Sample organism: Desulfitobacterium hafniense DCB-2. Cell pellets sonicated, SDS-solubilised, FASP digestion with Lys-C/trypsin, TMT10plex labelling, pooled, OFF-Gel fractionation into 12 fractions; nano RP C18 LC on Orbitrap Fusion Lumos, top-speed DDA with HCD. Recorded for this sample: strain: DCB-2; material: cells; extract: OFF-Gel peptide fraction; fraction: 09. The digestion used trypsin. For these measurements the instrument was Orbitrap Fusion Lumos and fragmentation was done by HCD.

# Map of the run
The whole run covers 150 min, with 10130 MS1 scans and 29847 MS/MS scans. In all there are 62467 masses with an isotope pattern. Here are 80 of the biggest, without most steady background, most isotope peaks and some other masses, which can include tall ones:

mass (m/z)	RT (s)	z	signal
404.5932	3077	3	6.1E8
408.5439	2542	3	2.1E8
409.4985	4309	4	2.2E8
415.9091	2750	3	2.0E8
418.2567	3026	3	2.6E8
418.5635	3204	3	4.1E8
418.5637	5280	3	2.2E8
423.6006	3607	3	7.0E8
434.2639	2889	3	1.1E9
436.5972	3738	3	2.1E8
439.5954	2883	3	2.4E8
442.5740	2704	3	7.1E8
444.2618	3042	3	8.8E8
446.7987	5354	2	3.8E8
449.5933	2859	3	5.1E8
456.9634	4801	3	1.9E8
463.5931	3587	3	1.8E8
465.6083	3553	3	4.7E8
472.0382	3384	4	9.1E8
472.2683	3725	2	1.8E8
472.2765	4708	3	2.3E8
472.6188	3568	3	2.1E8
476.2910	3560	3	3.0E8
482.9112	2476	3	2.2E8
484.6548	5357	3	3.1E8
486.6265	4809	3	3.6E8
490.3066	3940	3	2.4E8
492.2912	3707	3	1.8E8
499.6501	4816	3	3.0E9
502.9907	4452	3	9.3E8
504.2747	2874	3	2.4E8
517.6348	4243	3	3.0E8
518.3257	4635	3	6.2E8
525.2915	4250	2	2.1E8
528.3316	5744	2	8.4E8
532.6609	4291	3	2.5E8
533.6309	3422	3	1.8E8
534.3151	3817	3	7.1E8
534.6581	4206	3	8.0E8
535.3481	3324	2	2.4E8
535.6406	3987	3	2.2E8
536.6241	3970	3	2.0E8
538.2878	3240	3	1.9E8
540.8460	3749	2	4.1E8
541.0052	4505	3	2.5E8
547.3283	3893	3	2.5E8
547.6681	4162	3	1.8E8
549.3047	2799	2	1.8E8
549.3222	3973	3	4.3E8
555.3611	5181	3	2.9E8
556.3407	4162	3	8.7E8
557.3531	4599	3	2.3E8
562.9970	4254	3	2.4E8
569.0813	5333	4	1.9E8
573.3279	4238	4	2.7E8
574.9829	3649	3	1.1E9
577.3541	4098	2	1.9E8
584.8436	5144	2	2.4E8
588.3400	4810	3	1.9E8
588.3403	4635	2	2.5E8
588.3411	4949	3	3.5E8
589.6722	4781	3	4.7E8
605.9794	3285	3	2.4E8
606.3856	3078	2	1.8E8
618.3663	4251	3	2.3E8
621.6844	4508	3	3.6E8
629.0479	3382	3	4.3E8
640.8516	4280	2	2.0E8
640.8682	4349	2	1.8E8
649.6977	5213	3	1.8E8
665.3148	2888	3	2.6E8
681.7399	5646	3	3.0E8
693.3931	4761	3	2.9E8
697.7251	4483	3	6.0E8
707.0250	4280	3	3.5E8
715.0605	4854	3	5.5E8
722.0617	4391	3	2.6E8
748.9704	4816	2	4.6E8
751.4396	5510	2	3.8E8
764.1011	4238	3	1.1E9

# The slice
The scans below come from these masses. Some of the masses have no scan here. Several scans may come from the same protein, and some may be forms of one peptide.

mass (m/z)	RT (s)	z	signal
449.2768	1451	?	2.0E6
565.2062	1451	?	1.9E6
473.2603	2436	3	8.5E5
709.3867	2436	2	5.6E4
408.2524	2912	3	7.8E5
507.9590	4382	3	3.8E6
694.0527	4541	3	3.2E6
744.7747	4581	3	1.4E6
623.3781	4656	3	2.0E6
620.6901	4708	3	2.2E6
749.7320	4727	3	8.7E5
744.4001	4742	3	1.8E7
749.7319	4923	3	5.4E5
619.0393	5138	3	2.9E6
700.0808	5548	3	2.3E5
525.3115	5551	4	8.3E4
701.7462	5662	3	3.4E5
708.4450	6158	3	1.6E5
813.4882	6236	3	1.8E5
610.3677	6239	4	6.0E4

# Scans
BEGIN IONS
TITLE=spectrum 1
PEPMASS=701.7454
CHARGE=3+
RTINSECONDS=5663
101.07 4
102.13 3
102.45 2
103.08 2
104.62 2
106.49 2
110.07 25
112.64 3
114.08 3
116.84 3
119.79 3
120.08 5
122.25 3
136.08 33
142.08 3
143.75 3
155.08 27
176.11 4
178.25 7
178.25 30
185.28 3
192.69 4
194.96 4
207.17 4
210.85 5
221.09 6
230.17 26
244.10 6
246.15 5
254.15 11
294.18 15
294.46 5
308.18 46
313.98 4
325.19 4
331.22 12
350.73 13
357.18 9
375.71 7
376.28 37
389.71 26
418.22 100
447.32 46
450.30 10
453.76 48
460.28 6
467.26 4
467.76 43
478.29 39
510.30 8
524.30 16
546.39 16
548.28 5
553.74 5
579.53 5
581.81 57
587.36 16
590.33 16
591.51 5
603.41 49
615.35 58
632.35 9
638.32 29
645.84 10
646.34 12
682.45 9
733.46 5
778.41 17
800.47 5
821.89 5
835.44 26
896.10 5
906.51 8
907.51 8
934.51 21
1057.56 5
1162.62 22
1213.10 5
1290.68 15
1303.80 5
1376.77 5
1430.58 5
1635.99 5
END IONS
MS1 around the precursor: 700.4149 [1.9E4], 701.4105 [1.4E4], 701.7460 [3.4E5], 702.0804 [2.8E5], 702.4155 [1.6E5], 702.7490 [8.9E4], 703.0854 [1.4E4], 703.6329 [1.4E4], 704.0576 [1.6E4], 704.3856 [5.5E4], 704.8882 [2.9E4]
Marked peaks: 376.28 y1; 447.32 y2; 546.39 y3; 603.41 y4; 350.73 y5++; 331.22 b1; 478.29 b2; 615.35 b3; 308.18 b3++; 778.41 b4; 389.71 b4++; 835.44 b5; 418.22 b5++; 934.51 b6; 467.76 b6++; 524.30 b7++; 1162.62 b8; 581.81 b8++; 1290.68 b9; 645.84 b9++; 460.28 b2-H2O; 450.30 a2; 587.36 a3; 906.51 a6; 155.08 int. PG; 221.09 int. YG; 244.10 int. DQ; 254.15 int. PGV; 325.19 int. PGVA; 357.18 int. IDQ; 101.07 imm Q; 110.07 imm H; 120.08 imm F; 136.08 imm Y; 230.17 intact tag; 646.34 b9++ M+1; 907.51 a6 M+1
Top candidate: [TMT6plex]-TFHYGVIDQIPGVAK[TMT6plex] (prob. 0.99)
Source protein: Extracellular solute-binding protein family 3 (Dhaf_2296, B8FT93)

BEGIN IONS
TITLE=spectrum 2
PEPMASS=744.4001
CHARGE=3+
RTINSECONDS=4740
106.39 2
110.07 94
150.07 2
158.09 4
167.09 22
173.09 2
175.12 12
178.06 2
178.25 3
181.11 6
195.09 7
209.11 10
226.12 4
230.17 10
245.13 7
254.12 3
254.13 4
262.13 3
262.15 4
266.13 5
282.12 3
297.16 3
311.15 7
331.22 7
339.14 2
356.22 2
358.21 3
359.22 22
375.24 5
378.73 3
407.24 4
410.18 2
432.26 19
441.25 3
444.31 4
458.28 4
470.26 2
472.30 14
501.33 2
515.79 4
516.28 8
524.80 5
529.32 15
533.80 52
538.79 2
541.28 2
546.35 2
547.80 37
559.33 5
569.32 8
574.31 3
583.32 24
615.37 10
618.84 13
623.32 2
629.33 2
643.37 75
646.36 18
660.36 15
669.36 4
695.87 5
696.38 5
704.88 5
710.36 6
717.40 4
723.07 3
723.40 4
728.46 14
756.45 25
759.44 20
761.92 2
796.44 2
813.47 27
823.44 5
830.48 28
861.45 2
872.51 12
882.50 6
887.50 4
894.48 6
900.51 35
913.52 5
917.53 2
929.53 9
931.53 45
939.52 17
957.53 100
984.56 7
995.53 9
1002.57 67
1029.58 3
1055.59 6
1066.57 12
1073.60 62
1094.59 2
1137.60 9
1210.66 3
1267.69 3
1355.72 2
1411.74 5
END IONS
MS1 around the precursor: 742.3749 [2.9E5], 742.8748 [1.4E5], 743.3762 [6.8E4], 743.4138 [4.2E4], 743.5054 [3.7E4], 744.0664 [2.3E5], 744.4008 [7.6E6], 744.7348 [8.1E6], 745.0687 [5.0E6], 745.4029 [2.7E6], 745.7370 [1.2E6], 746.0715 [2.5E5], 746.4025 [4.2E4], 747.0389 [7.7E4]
Marked peaks: 175.12 y1; 262.15 y2; 375.24 y3; 623.32 y5; 710.36 y6; 823.44 y7; 894.48 y8; 995.53 y9; 1066.57 y10; 1137.60 y11; 359.22 b1; 472.30 b2; 529.32 b3; 643.37 b4; 756.45 b5; 813.47 b6; 900.51 b7; 957.53 b8; 1094.59 b9; 547.80 b9++; 583.32 b10++; 618.84 b11++; 669.36 b12++; 704.88 b13++; 158.09 y1-NH3; 245.13 y2-NH3; 358.21 y3-NH3; 458.28 y4-CH4SO; 559.33 y5-CH4SO; 646.36 y6-CH4SO; 759.44 y7-CH4SO; 830.48 y8-CH4SO; 931.53 y9-CH4SO; 1002.57 y10-CH4SO; 1073.60 y11-CH4SO; 1210.66 y12-CH4SO; 1267.69 y13-CH4SO; 1411.74 y15-CH4SO; 796.44 b6-NH3; 882.50 b7-H2O; 939.52 b8-H2O; 538.79 b9-H2O++; 574.31 b10-H2O++; 660.36 b12-H2O++; 695.87 b13-H2O++; 331.22 a1; 444.31 a2; 501.33 a3; 615.37 a4; 728.46 a5; 872.51 a7; 929.53 a8; 723.07 precursor-CH4SO+++; 167.09 int. GH-CO; 173.09 int. AT; 181.11 int. HA-CO; 195.09 int. GH; 209.11 int. HA; 266.13 int. GHA; 282.12 int. SGH; 339.14 int. GSGH; 110.07 imm H; 230.17 intact tag; 696.38 b13-H2O++ M+1; 723.40 precursor-CH4SO+++ M+1
Top candidate: [TMT6plex]-EIGNIGSGHAATALSTM[Oxidation]LSR (prob. 0.99)
Source protein: CheC, inhibitor of MCP methylation (Dhaf_4130, B8FTP7)

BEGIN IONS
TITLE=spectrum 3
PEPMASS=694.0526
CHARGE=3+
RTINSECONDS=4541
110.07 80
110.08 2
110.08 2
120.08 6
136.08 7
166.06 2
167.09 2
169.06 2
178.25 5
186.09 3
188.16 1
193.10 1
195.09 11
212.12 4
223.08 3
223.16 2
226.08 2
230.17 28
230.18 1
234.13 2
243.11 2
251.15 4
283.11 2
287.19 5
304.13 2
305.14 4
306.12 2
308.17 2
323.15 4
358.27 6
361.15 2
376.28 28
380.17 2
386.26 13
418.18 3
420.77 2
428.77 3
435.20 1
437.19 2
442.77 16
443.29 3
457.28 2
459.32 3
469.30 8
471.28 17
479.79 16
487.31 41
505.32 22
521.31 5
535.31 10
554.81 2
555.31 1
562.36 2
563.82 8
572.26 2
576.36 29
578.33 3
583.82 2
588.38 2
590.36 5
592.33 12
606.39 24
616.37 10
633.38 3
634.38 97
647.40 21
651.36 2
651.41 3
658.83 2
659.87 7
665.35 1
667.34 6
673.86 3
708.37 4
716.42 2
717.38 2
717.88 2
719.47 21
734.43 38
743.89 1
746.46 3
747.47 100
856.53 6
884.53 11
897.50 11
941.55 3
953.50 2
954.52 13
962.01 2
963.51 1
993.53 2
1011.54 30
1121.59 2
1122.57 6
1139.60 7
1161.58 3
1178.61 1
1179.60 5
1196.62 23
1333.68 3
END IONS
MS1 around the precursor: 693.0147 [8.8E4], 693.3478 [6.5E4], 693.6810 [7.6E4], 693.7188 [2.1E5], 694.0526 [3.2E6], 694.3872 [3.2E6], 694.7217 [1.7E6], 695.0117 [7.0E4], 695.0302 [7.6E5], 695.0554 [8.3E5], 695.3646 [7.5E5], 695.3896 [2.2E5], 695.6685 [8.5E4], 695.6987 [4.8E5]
Marked peaks: 376.28 y1; 505.32 y2; 576.36 y3; 647.40 y4; 734.43 y5; 897.50 y6; 954.52 y7; 1011.54 y8; 1139.60 y9; 1196.62 y10; 1333.68 y11; 667.34 y11++; 287.19 b1; 386.26 b2; 487.31 b3; 634.38 b4; 747.47 b5; 884.53 b6; 442.77 b6++; 941.55 b7; 471.28 b7++; 535.31 b8++; 563.82 b9++; 592.33 b10++; 673.86 b11++; 717.38 b12++; 716.42 y5-H2O; 993.53 y8-H2O; 1121.59 y9-H2O; 1122.57 y9-NH3; 1178.61 y10-H2O; 1179.60 y10-NH3; 658.83 y11-NH3++; 469.30 b3-H2O; 616.37 b4-H2O; 554.81 b9-H2O++; 555.31 b9-NH3++; 583.82 b10-NH3++; 665.35 b11-NH3++; 708.37 b12-H2O++; 743.89 b13-H2O++; 358.27 a2; 459.32 a3; 606.39 a4; 719.47 a5; 856.53 a6; 167.09 int. HG-CO; 186.09 int. GQ; 195.09 int. HG; 223.16 int. LH-CO; 243.11 int. GQG; 251.15 int. LH; 308.17 int. LHG; 323.15 int. HGQ; 380.17 int. HGQG; 110.07 imm H; 120.08 imm F; 136.08 imm Y; 230.17 intact tag; 717.88 b12++ M+1
Top candidate: [TMT6plex]-GVTFLHGQGGYSAAEK[TMT6plex] (prob. 0.99)
Source protein: DUF2179 domain-containing protein (Dhaf_2836, B8FXE1)

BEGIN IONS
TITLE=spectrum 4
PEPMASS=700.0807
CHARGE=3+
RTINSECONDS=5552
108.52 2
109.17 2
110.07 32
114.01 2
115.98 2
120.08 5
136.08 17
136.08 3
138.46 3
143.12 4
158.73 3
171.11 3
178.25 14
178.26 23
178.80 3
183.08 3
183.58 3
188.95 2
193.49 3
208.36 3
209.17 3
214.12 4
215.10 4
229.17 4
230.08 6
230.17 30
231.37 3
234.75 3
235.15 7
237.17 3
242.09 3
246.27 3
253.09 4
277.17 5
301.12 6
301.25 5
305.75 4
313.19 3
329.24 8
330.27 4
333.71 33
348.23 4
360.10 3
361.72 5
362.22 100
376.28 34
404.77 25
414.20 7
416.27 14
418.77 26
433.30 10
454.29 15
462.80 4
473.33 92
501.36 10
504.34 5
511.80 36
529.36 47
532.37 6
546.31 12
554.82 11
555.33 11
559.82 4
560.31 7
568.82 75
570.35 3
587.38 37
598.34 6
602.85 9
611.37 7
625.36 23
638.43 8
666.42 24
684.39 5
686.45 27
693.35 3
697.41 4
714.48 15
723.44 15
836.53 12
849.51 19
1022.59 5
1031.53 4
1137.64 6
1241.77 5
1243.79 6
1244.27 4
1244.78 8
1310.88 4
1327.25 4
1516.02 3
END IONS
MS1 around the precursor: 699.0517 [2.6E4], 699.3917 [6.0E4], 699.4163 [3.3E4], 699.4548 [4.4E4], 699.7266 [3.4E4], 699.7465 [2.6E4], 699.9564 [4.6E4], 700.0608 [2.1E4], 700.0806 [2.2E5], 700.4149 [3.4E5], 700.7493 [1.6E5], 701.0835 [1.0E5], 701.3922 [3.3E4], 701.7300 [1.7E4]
Marked peaks: 376.28 y1; 473.33 y2; 237.17 y2++; 587.38 y3; 686.45 y4; 849.51 y5; 329.24 b1; 416.27 b2; 529.36 b3; 666.42 b4; 333.71 b4++; 723.44 b5; 362.22 b5++; 836.53 b6; 418.77 b6++; 454.29 b7++; 1022.59 b8; 511.80 b8++; 568.82 b9++; 625.36 b10++; 570.35 y3-NH3; 559.82 b9-H2O++; 560.31 b9-NH3++; 301.25 a1; 501.36 a3; 638.43 a4; 143.12 int. GI-CO; 171.11 int. GI; 214.12 int. VN; 230.08 int. DN; 301.12 int. ADN; 414.20 int. IADN; 110.07 imm H; 136.08 imm Y; 230.17 intact tag
Top candidate: [TMT6plex]-VSLHGIADNLYVNPK[TMT6plex] (prob. 0.99)
Source protein: Stage 0 sporulation protein A homolog (Dhaf_3979, B8FSX6)

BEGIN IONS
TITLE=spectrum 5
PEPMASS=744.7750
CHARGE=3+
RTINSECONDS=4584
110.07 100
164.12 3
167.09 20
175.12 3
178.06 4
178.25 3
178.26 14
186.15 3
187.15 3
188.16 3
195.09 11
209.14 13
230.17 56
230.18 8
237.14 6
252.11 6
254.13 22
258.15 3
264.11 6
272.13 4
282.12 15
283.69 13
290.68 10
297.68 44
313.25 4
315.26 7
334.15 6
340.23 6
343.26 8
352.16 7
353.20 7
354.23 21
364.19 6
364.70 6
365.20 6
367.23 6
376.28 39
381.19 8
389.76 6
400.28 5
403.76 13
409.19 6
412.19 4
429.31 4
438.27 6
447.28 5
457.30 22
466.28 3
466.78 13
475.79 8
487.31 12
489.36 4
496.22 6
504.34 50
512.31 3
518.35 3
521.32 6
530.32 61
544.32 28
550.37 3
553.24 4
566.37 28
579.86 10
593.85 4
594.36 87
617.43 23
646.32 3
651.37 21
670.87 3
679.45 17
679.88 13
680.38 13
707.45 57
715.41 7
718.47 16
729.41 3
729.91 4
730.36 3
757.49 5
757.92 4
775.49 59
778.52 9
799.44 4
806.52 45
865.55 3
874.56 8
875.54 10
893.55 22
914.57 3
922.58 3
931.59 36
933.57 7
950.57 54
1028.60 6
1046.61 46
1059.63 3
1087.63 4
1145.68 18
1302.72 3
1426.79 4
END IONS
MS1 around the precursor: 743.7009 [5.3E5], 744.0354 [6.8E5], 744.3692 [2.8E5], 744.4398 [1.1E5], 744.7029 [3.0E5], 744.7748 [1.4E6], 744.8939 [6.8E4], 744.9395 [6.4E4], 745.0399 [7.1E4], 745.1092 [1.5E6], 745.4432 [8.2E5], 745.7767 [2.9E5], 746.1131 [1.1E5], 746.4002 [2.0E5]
Marked peaks: 376.28 y1; 504.34 y2; 617.43 y3; 718.47 y4; 775.49 y5; 874.56 y6; 931.59 y7; 1046.61 y8; 1145.68 y9; 1426.79 y12; 343.26 b1; 400.28 b2; 457.30 b3; 594.36 b4; 297.68 b4++; 707.45 b5; 354.23 b5++; 806.52 b6; 403.76 b6++; 893.55 b7; 447.28 b7++; 950.57 b8; 475.79 b8++; 1087.63 b9; 544.32 b9++; 593.85 b10++; 651.37 b11++; 679.88 b12++; 729.41 b13++; 757.92 b14++; 487.31 y2-NH3; 757.49 y5-H2O; 914.57 y7-NH3; 1028.60 y8-H2O; 875.54 b7-H2O; 438.27 b7-H2O++; 466.78 b8-H2O++; 670.87 b12-H2O++; 799.44 b15-H2O++; 315.26 a1; 429.31 a3; 566.37 a4; 679.45 a5; 778.52 a6; 865.55 a7; 922.58 a8; 1059.63 a9; 167.09 int. GH-CO; 195.09 int. GH; 209.14 int. HV-CO; 237.14 int. HV; 252.11 int. GGH; 258.15 int. VGT; 264.11 int. SGH-H2O; 272.13 int. VDG; 282.12 int. SGH; 352.16 int. HVD; 365.20 int. GGHL; 381.19 int. VSGH; 409.19 int. GHVD; 110.07 imm H; 230.17 intact tag; 680.38 b12++ M+1; 729.91 b13++ M+1
Top candidate: [TMT6plex]-LGGHLVSGHVDGVGTIQK[TMT6plex] (prob. 0.99)
Source protein: Riboflavin synthase (Dhaf_2809, B8FXB4)

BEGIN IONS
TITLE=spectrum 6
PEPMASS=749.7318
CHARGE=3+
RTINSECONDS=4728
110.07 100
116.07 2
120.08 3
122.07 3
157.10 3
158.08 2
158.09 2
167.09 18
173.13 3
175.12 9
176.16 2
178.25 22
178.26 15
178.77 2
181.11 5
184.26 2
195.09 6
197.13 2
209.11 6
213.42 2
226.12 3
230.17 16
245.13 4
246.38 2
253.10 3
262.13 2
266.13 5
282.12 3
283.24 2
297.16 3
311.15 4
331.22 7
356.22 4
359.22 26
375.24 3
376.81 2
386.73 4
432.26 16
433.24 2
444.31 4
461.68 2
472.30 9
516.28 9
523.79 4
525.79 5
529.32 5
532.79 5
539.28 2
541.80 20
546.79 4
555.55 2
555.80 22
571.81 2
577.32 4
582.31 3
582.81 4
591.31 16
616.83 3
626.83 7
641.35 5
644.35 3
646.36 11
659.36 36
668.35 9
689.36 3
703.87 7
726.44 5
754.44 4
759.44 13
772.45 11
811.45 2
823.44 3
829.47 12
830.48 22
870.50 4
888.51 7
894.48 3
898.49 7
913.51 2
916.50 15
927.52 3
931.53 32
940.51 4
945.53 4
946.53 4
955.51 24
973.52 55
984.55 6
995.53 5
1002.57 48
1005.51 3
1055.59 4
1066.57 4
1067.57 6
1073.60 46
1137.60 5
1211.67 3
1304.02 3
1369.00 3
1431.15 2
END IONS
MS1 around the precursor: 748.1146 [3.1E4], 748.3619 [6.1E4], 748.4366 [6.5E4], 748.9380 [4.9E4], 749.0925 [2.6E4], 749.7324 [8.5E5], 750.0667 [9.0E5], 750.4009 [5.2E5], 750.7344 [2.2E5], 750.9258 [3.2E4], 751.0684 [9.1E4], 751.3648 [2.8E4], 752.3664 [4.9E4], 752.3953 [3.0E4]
Marked peaks: no assignments
Top candidate: no confident match

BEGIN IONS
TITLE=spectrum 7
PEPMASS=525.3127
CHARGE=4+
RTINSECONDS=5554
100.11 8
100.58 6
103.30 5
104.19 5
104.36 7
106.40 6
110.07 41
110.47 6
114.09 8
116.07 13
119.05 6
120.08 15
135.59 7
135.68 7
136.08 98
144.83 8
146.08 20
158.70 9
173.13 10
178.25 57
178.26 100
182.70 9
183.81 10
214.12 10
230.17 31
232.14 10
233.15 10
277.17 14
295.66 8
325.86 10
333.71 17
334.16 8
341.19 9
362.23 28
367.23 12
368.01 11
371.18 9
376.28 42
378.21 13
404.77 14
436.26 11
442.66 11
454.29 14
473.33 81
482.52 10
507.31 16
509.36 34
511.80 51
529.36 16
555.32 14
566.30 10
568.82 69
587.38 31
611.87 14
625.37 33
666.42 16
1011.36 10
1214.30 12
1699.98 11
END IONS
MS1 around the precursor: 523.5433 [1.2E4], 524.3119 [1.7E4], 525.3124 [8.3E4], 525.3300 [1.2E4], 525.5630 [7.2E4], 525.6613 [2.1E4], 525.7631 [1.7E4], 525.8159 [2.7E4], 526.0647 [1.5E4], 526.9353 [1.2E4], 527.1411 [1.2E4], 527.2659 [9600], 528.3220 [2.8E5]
The same neutral mass as scan 4, in a different charge state and at about the same time. The peaks in common include scan 4's b5++, b7++, b8++, b9++, b10++, y1, y2 and y3.
Marked peaks: 376.28 y1; 473.33 y2; 587.38 y3; 529.36 b3; 666.42 b4; 333.71 b4++; 362.23 b5++; 454.29 b7++; 511.80 b8++; 568.82 b9++; 625.37 b10++; 214.12 int. VN; 110.07 imm H; 136.08 imm Y; 230.17 intact tag
Top candidate: [TMT6plex]-VSLHGIADNLYVNPK[TMT6plex] (prob. 0.99)
Source protein: Stage 0 sporulation protein A homolog (Dhaf_3979, B8FSX6)

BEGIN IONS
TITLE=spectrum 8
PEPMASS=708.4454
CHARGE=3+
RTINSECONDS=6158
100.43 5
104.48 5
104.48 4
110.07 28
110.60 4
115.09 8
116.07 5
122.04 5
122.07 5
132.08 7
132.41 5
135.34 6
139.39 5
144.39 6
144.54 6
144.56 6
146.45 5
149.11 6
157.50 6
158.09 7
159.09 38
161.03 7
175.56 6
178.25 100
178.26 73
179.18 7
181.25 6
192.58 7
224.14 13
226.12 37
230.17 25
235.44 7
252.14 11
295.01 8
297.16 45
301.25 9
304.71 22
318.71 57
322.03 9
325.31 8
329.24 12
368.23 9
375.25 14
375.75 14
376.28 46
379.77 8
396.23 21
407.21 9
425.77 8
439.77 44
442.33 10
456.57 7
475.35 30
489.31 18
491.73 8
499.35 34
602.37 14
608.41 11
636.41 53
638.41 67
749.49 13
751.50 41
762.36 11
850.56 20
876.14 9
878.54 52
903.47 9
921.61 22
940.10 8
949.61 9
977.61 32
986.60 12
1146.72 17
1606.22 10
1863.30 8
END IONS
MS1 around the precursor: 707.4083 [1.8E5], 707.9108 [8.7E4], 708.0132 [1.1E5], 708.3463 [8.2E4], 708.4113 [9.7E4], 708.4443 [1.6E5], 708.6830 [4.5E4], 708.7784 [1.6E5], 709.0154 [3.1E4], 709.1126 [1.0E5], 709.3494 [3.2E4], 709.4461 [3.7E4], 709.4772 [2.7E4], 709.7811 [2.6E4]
Marked peaks: 376.28 y1; 475.35 y2; 638.41 y3; 751.50 y4; 850.56 y5; 921.61 y6; 1146.72 y8; 329.24 b1; 442.33 b2; 499.35 b3; 636.41 b4; 318.71 b4++; 749.49 b5; 375.25 b5++; 878.54 b6; 439.77 b6++; 977.61 b7; 489.31 b7++; 301.25 a1; 608.41 a4; 949.61 a7; 226.12 int. PQ; 297.16 int. PQA; 396.23 int. VPQA; 110.07 imm H; 230.17 intact tag
Top candidate: [TMT6plex]-VIGHLEVPQAVIYVK[TMT6plex] (prob. 0.99)
Source protein: CheC, inhibitor of MCP methylation (Dhaf_4130, B8FTP7)

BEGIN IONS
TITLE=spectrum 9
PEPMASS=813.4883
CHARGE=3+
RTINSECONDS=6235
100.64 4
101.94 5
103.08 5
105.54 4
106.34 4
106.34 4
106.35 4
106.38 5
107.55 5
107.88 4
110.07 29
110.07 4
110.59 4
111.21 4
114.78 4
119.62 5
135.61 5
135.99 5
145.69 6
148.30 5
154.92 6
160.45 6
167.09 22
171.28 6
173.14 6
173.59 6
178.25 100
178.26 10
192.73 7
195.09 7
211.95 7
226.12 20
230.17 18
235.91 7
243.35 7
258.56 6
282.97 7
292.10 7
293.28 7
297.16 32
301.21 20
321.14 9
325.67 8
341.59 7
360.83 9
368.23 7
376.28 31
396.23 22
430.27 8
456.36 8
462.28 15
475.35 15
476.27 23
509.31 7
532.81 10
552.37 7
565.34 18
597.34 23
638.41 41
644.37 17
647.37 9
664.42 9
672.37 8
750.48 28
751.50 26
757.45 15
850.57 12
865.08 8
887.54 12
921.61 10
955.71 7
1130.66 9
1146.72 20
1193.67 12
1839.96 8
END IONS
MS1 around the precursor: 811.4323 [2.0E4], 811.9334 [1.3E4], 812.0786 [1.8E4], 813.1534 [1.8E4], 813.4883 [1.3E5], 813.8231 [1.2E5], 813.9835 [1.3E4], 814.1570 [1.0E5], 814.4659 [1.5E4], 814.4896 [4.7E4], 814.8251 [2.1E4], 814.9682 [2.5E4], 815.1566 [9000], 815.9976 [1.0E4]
Compared with scan 8, the neutral mass is about 315.13 Da heavier. The peaks in common include that scan's y1, y2, y3, y4, y5, y6 and y8. Moved by the same mass, divided by the ion's charge: scan 8's b1 to 644.37 (b4 here), b2 to 757.45 (b5 here), b4++ to 476.27 (b7++ here), b5++ to 532.81 (b8++ here), b6 to 1193.67 (b9 here).
Marked peaks: 376.28 y1; 475.35 y2; 638.41 y3; 751.50 y4; 850.57 y5; 921.61 y6; 1146.72 y8; 301.21 b1; 644.37 b4; 757.45 b5; 476.27 b7++; 532.81 b8++; 1193.67 b9; 597.34 b9++; 750.48 b6-CH4SO; 887.54 b7-CH4SO; 297.16 int. PQA; 396.23 int. VPQA; 509.31 int. PQAVI; 672.37 int. PQAVIY; 110.07 imm H; 230.17 intact tag
Top candidate: [TMT6plex]-APM[Oxidation]VIGHLEVPQAVIYVK[TMT6plex] (prob. 0.99)
Source protein: CheC, inhibitor of MCP methylation (Dhaf_4130, B8FTP7)

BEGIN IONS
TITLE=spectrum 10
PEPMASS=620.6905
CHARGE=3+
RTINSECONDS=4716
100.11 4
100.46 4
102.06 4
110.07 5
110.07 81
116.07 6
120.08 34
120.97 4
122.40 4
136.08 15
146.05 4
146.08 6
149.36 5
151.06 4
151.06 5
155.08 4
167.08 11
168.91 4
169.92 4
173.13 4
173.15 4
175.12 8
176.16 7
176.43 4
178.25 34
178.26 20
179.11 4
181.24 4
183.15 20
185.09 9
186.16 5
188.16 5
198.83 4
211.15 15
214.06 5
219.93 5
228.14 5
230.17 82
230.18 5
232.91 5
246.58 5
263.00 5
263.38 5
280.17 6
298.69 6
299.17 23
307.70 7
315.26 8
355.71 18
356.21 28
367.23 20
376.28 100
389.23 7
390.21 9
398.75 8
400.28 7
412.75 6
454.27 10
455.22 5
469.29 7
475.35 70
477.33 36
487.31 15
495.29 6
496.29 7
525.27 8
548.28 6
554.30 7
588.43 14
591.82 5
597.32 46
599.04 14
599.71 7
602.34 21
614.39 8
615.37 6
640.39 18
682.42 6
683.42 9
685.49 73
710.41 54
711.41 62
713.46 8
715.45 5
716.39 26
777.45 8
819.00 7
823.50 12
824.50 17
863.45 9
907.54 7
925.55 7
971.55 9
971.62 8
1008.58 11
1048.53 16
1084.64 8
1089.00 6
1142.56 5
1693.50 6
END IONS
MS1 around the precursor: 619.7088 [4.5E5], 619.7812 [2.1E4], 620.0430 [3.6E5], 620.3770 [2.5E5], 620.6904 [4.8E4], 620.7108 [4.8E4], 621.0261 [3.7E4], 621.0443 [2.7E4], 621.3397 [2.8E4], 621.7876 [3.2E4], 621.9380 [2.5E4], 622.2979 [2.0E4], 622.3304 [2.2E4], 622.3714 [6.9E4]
Marked peaks: 376.28 y1; 477.33 y2; 614.39 y3; 307.70 y3++; 713.46 y4; 487.31 b3; 602.34 b4; 716.39 b5; 863.45 b6; 1048.53 b8; 298.69 y3-H2O++; 110.07 imm H; 120.08 imm F; 230.17 intact tag
Top candidate: [TMT6plex]-GSLDNFQGVVHTK[TMT6plex] (prob. 0.99)
Source protein: Uncharacterized protein (Dhaf_0819, B8FWZ6)

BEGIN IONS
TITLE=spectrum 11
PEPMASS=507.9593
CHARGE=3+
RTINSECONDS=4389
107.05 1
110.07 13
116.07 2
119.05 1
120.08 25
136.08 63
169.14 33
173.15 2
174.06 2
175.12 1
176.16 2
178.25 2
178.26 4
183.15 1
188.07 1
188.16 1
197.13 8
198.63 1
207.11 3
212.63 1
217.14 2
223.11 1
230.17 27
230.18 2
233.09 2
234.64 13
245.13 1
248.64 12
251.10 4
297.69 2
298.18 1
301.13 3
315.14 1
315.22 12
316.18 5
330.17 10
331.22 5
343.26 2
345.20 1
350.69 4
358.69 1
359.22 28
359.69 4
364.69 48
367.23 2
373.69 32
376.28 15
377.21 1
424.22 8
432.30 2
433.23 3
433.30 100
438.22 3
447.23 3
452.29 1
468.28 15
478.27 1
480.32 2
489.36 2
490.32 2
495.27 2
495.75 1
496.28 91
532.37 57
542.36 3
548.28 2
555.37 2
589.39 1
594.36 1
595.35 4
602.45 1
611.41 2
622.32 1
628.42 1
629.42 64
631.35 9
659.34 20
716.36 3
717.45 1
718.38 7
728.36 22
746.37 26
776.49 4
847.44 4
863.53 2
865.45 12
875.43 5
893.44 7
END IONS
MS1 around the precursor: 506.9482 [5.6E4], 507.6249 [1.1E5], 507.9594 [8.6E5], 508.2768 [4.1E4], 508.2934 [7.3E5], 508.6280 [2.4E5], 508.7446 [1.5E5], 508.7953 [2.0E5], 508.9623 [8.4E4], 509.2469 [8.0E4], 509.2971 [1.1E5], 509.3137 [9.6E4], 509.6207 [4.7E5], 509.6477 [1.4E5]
Marked peaks: 376.28 y1; 433.30 y2; 532.37 y3; 629.42 y4; 315.22 y4++; 776.49 y5; 863.53 y6; 359.22 b1; 496.28 b2; 248.64 b2++; 659.34 b3; 330.17 b3++; 746.37 b4; 373.69 b4++; 893.44 b5; 447.23 b5++; 495.75 b6++; 611.41 y4-H2O; 478.27 b2-H2O; 728.36 b4-H2O; 364.69 b4-H2O++; 875.43 b5-H2O; 438.22 b5-H2O++; 331.22 a1; 468.28 a2; 631.35 a3; 718.38 a4; 865.45 a5; 169.14 int. PV-CO; 197.13 int. PV; 217.14 int. FP-CO; 223.11 int. YS-CO; 233.09 int. YS-H2O; 245.13 int. FP; 251.10 int. YS; 301.13 int. HY; 110.07 imm H; 120.08 imm F; 136.08 imm Y; 230.17 intact tag
Top candidate: [TMT6plex]-EHYSFPVGK[TMT6plex] (prob. 0.99)
Source protein: Putative ATPase (Dhaf_0125, B8FZB1)

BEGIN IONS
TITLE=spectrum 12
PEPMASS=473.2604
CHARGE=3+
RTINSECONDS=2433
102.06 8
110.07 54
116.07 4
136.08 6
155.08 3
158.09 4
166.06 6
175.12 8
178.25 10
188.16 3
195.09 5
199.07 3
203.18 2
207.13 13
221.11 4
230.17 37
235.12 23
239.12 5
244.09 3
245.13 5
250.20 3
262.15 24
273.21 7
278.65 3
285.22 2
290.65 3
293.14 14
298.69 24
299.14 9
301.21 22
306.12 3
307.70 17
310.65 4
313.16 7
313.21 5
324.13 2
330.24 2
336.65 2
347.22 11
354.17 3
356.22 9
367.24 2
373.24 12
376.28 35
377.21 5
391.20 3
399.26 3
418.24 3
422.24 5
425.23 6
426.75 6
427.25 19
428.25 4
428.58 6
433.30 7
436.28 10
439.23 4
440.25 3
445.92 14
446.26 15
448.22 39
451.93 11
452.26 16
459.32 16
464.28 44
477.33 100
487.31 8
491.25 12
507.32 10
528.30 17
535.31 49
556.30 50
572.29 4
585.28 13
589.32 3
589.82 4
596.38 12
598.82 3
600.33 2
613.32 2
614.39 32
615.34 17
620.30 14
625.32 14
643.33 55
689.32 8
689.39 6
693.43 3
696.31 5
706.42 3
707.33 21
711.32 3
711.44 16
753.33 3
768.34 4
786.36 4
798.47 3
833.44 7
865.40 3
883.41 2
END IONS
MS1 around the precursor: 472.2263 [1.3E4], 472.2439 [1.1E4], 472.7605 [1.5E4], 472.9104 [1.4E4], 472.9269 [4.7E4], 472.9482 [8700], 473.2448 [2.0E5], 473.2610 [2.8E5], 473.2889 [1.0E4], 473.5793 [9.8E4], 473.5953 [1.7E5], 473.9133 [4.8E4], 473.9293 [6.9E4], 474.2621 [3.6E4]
Marked peaks: 376.28 y1; 477.33 y2; 614.39 y3; 307.70 y3++; 711.44 y4; 356.22 y4++; 798.47 y5; 377.21 b1; 491.25 b2; 620.30 b3; 707.33 b4; 459.32 y2-H2O; 596.38 y3-H2O; 298.69 y3-H2O++; 693.43 y4-H2O; 347.22 y4-H2O++; 427.25 b2-CH4SO; 556.30 b3-CH4SO; 643.33 b4-CH4SO; 689.32 b4-H2O; 451.93 precursor-CH4SO+++; 102.06 imm E; 110.07 imm H; 230.17 intact tag; 452.26 precursor-CH4SO+++ M+1
Top candidate: [TMT6plex]-M[Oxidation]NESPHTK[TMT6plex] (prob. 0.99)
Source protein: Uncharacterized protein (Dhaf_0819, B8FWZ6)

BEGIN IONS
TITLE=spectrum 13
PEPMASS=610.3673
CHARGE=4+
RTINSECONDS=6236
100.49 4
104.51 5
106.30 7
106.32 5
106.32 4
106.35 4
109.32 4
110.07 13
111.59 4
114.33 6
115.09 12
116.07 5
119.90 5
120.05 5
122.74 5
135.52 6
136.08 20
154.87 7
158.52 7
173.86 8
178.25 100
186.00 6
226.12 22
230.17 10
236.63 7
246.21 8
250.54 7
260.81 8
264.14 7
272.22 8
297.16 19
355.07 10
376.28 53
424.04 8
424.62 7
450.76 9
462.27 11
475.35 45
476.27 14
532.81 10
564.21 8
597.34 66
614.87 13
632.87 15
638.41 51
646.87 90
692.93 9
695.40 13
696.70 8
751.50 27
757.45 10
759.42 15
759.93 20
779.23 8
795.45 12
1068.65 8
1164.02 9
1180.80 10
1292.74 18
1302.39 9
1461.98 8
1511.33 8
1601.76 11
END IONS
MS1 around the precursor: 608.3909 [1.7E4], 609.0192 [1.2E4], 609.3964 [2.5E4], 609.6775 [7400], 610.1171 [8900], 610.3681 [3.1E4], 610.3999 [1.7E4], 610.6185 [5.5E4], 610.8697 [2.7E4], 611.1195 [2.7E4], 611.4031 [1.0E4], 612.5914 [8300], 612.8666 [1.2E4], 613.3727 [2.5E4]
The same neutral mass as scan 9, at another charge and at about the same time. Shared peaks include that scan's b5, b7++, b8++, b9++, y1, y2, y3 and y4.
Marked peaks: 376.28 y1; 475.35 y2; 638.41 y3; 751.50 y4; 757.45 b5; 476.27 b7++; 532.81 b8++; 597.34 b9++; 1292.74 b10; 646.87 b10++; 695.40 b11++; 759.42 b12++; 226.12 int. PQ; 297.16 int. PQA; 110.07 imm H; 136.08 imm Y; 230.17 intact tag; 759.93 b12++ M+1
Top candidate: [TMT6plex]-APM[Oxidation]VIGHLEVPQAVIYVK[TMT6plex] (prob. 0.99)
Source protein: CheC, inhibitor of MCP methylation (Dhaf_4130, B8FTP7)

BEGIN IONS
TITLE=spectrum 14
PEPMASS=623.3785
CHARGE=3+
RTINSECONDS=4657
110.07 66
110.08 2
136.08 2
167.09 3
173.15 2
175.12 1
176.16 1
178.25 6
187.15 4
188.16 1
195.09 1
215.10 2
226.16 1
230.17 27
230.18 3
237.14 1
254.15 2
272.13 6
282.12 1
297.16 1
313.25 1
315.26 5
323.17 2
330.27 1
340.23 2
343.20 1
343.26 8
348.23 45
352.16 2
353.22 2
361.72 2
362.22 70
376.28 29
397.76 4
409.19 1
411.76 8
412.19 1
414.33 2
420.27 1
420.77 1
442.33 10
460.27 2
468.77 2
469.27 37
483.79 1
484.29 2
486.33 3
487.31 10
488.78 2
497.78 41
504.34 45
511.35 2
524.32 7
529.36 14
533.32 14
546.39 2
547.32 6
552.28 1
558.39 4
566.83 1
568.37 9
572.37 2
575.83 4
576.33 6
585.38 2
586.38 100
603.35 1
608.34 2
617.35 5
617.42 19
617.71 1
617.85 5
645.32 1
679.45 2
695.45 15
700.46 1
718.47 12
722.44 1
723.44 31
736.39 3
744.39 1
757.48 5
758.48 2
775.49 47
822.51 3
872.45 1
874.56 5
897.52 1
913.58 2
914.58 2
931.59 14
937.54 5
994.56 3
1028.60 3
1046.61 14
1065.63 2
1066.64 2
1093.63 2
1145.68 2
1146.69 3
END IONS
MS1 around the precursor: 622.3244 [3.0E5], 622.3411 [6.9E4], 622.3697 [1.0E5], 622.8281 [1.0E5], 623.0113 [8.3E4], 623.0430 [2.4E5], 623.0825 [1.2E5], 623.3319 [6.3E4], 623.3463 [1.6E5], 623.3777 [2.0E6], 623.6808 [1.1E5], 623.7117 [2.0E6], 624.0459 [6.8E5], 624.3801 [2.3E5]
Against scan 5, the neutral mass is about 364.19 Da lighter. The peaks in common include scan 5's y2, y3, y4, y5, y6, y7, y8 and y9. Shifted by that mass, divided by the ion's charge: that scan's b6 to 442.33 (b2 here), b7 to 529.36 (b3 here), b8 to 586.38 (b4 here), b9 to 723.44 (b5 here), b9++ to 362.22 (b5++ here).
Marked peaks: 376.28 y1; 504.34 y2; 617.42 y3; 718.47 y4; 775.49 y5; 874.56 y6; 931.59 y7; 1046.61 y8; 1145.68 y9; 343.26 b1; 442.33 b2; 529.36 b3; 586.38 b4; 723.44 b5; 362.22 b5++; 822.51 b6; 411.76 b6++; 937.54 b7; 469.27 b7++; 994.56 b8; 497.78 b8++; 1093.63 b9; 547.32 b9++; 575.83 b10++; 486.33 y2-H2O; 487.31 y2-NH3; 700.46 y4-H2O; 757.48 y5-H2O; 913.58 y7-H2O; 1028.60 y8-H2O; 511.35 b3-H2O; 568.37 b4-H2O; 353.22 b5-H2O++; 460.27 b7-H2O++; 488.78 b8-H2O++; 566.83 b10-H2O++; 617.35 b11-H2O++; 315.26 a1; 414.33 a2; 558.39 a4; 695.45 a5; 1065.63 a9; 167.09 int. GH-CO; 195.09 int. GH; 215.10 int. VD; 237.14 int. HV; 272.13 int. VDG; 282.12 int. SGH; 343.20 int. TIQ; 352.16 int. HVD; 409.19 int. GHVD; 110.07 imm H; 230.17 intact tag; 617.85 b11-H2O++ M+1; 914.58 y7-H2O M+1; 1066.64 a9 M+1
Top candidate: [TMT6plex]-LVSGHVDGVGTIQK[TMT6plex] (prob. 0.99)
Source protein: Riboflavin synthase (Dhaf_2809, B8FXB4)

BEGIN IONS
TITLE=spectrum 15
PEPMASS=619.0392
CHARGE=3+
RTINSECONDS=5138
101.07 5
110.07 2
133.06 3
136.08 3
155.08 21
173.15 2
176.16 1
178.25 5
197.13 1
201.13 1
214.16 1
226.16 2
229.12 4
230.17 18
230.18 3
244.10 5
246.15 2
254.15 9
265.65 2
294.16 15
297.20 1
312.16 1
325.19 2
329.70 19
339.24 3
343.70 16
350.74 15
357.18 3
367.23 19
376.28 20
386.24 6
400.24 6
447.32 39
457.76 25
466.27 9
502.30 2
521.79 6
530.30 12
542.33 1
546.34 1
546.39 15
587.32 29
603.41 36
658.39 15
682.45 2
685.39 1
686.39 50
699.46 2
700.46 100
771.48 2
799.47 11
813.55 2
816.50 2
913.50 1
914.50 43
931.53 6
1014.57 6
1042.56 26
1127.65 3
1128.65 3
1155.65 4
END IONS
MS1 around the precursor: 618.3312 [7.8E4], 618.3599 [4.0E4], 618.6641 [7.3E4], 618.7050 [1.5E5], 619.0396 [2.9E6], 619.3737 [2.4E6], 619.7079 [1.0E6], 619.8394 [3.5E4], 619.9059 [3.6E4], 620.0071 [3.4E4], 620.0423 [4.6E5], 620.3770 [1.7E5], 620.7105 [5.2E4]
Relative to scan 1, this peptide measures about 248.12 Da lighter. The peaks in common include scan 1's y1, y2, y3, y4 and y5++. Shifted by that mass, divided by the ion's charge: scan 1's b3 to 367.23 (b1 here), b4 to 530.30 (b2 here), b4++ to 265.65 (b2++ here), b5 to 587.32 (b3 here), b5++ to 294.16 (b3++ here).
Marked peaks: 376.28 y1; 447.32 y2; 546.39 y3; 603.41 y4; 700.46 y5; 350.74 y5++; 813.55 y6; 367.23 b1; 530.30 b2; 265.65 b2++; 587.32 b3; 294.16 b3++; 686.39 b4; 343.70 b4++; 799.47 b5; 400.24 b5++; 914.50 b6; 457.76 b6++; 1042.56 b7; 521.79 b7++; 1155.65 b8; 339.24 a1; 502.30 a2; 658.39 a4; 771.48 a5; 1014.57 a7; 1127.65 a8; 155.08 int. PG; 201.13 int. ID-CO; 229.12 int. ID; 244.10 int. DQ; 254.15 int. PGV; 325.19 int. PGVA; 357.18 int. IDQ; 101.07 imm Q; 110.07 imm H; 136.08 imm Y; 230.17 intact tag; 1128.65 a8 M+1
Top candidate: [TMT6plex]-HYGVIDQIPGVAK[TMT6plex] (prob. 0.99)
Source protein: Extracellular solute-binding protein family 3 (Dhaf_2296, B8FT93)

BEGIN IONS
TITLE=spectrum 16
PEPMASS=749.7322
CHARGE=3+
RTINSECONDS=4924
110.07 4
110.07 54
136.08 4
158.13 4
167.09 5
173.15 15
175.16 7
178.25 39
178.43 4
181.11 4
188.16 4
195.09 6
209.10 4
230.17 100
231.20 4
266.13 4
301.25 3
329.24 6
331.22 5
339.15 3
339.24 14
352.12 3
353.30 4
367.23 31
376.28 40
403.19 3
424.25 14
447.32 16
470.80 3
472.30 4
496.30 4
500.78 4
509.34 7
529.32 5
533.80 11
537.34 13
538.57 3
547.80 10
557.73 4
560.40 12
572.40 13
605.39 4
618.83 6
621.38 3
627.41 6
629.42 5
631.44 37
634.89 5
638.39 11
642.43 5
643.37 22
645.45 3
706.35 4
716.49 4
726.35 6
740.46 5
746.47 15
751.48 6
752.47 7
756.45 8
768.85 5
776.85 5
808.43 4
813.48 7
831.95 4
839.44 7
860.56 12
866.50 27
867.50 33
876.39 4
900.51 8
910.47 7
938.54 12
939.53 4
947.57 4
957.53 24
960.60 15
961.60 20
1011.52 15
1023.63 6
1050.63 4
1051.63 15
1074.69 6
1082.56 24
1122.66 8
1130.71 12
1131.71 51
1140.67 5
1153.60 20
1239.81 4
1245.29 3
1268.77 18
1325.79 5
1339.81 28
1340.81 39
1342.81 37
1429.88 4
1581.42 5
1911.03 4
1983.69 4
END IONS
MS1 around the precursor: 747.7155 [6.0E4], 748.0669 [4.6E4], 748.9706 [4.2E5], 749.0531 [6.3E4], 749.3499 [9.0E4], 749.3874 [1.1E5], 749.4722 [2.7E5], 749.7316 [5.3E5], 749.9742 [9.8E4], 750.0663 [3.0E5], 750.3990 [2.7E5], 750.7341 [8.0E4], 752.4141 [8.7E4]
Against scan 2, this peptide measures about 16.00 Da heavier. The peaks in common include that scan's b3, b4, b5, b6, b7, b8, b9++ and b11++. Moved by the same mass: that scan's y6 to 726.35, y7 to 839.44, y8 to 910.47, y9 to 1011.52, y10 to 1082.56.
Marked peaks: 726.35 y6; 839.44 y7; 910.47 y8; 1011.52 y9; 1082.56 y10; 1153.60 y11; 472.30 b2; 529.32 b3; 643.37 b4; 756.45 b5; 813.48 b6; 900.51 b7; 957.53 b8; 547.80 b9++; 618.83 b11++; 331.22 a1; 110.07 imm H; 230.17 intact tag
Top candidate: [TMT6plex]-EIGNIGSGHAATALSTM[Dioxidation]LSR (prob. 0.85)
Source protein: CheC, inhibitor of MCP methylation (Dhaf_4130, B8FTP7)

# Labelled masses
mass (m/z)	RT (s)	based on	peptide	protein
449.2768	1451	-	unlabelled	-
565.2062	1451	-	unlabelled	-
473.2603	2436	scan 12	[TMT6plex]-M[Oxidation]NESPHTK[TMT6plex]	Uncharacterized protein (B8FWZ6)
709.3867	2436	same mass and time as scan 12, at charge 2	[TMT6plex]-M[Oxidation]NESPHTK[TMT6plex]	Uncharacterized protein (B8FWZ6)
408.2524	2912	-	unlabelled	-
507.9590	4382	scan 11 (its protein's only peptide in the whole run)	[TMT6plex]-EHYSFPVGK[TMT6plex]	Putative ATPase (B8FZB1) (rests on one peptide)
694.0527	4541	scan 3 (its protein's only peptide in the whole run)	[TMT6plex]-GVTFLHGQGGYSAAEK[TMT6plex]	DUF2179 domain-containing protein (B8FXE1) (rests on one peptide)
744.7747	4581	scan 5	[TMT6plex]-LGGHLVSGHVDGVGTIQK[TMT6plex]	Riboflavin synthase (B8FXB4)
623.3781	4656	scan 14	[TMT6plex]-LVSGHVDGVGTIQK[TMT6plex]	Riboflavin synthase (B8FXB4)
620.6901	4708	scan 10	[TMT6plex]-GSLDNFQGVVHTK[TMT6plex]	Uncharacterized protein (B8FWZ6)
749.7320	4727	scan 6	unlabelled	-
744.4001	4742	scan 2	[TMT6plex]-EIGNIGSGHAATALSTM[Oxidation]LSR	CheC, inhibitor of MCP methylation (B8FTP7)
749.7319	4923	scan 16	[TMT6plex]-EIGNIGSGHAATALSTM[Dioxidation]LSR	CheC, inhibitor of MCP methylation (B8FTP7)
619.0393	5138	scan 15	[TMT6plex]-HYGVIDQIPGVAK[TMT6plex]	Extracellular solute-binding protein family 3 (B8FT93)
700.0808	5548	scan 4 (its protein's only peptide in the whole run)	[TMT6plex]-VSLHGIADNLYVNPK[TMT6plex]	Stage 0 sporulation protein A homolog (B8FSX6) (rests on one peptide)
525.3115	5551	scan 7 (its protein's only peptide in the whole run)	[TMT6plex]-VSLHGIADNLYVNPK[TMT6plex]	Stage 0 sporulation protein A homolog (B8FSX6) (rests on one peptide)
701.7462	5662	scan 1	[TMT6plex]-TFHYGVIDQIPGVAK[TMT6plex]	Extracellular solute-binding protein family 3 (B8FT93)
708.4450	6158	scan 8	[TMT6plex]-VIGHLEVPQAVIYVK[TMT6plex]	CheC, inhibitor of MCP methylation (B8FTP7)
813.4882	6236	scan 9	[TMT6plex]-APM[Oxidation]VIGHLEVPQAVIYVK[TMT6plex]	CheC, inhibitor of MCP methylation (B8FTP7)
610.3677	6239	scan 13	[TMT6plex]-APM[Oxidation]VIGHLEVPQAVIYVK[TMT6plex]	CheC, inhibitor of MCP methylation (B8FTP7)

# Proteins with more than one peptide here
- Scans 1 and 15: 2 peptides of Extracellular solute-binding protein family 3 (Dhaf_2296, B8FT93). These scans cover residues 170-184 of its 282 residues.
- Scans 2, 8, 9, 13 and 16: 3 peptides of CheC, inhibitor of MCP methylation (Dhaf_4130, B8FTP7). These scans cover residues 13-32 and 49-66 of its 198 residues.
- Scans 5 and 14: 2 peptides of Riboflavin synthase (Dhaf_2809, B8FXB4). These scans cover residues 93-110 of its 214 residues.
- Scans 10 and 12: 2 peptides of Uncharacterized protein (Dhaf_0819, B8FWZ6). These scans cover residues 242-249 and 255-267 of its 441 residues.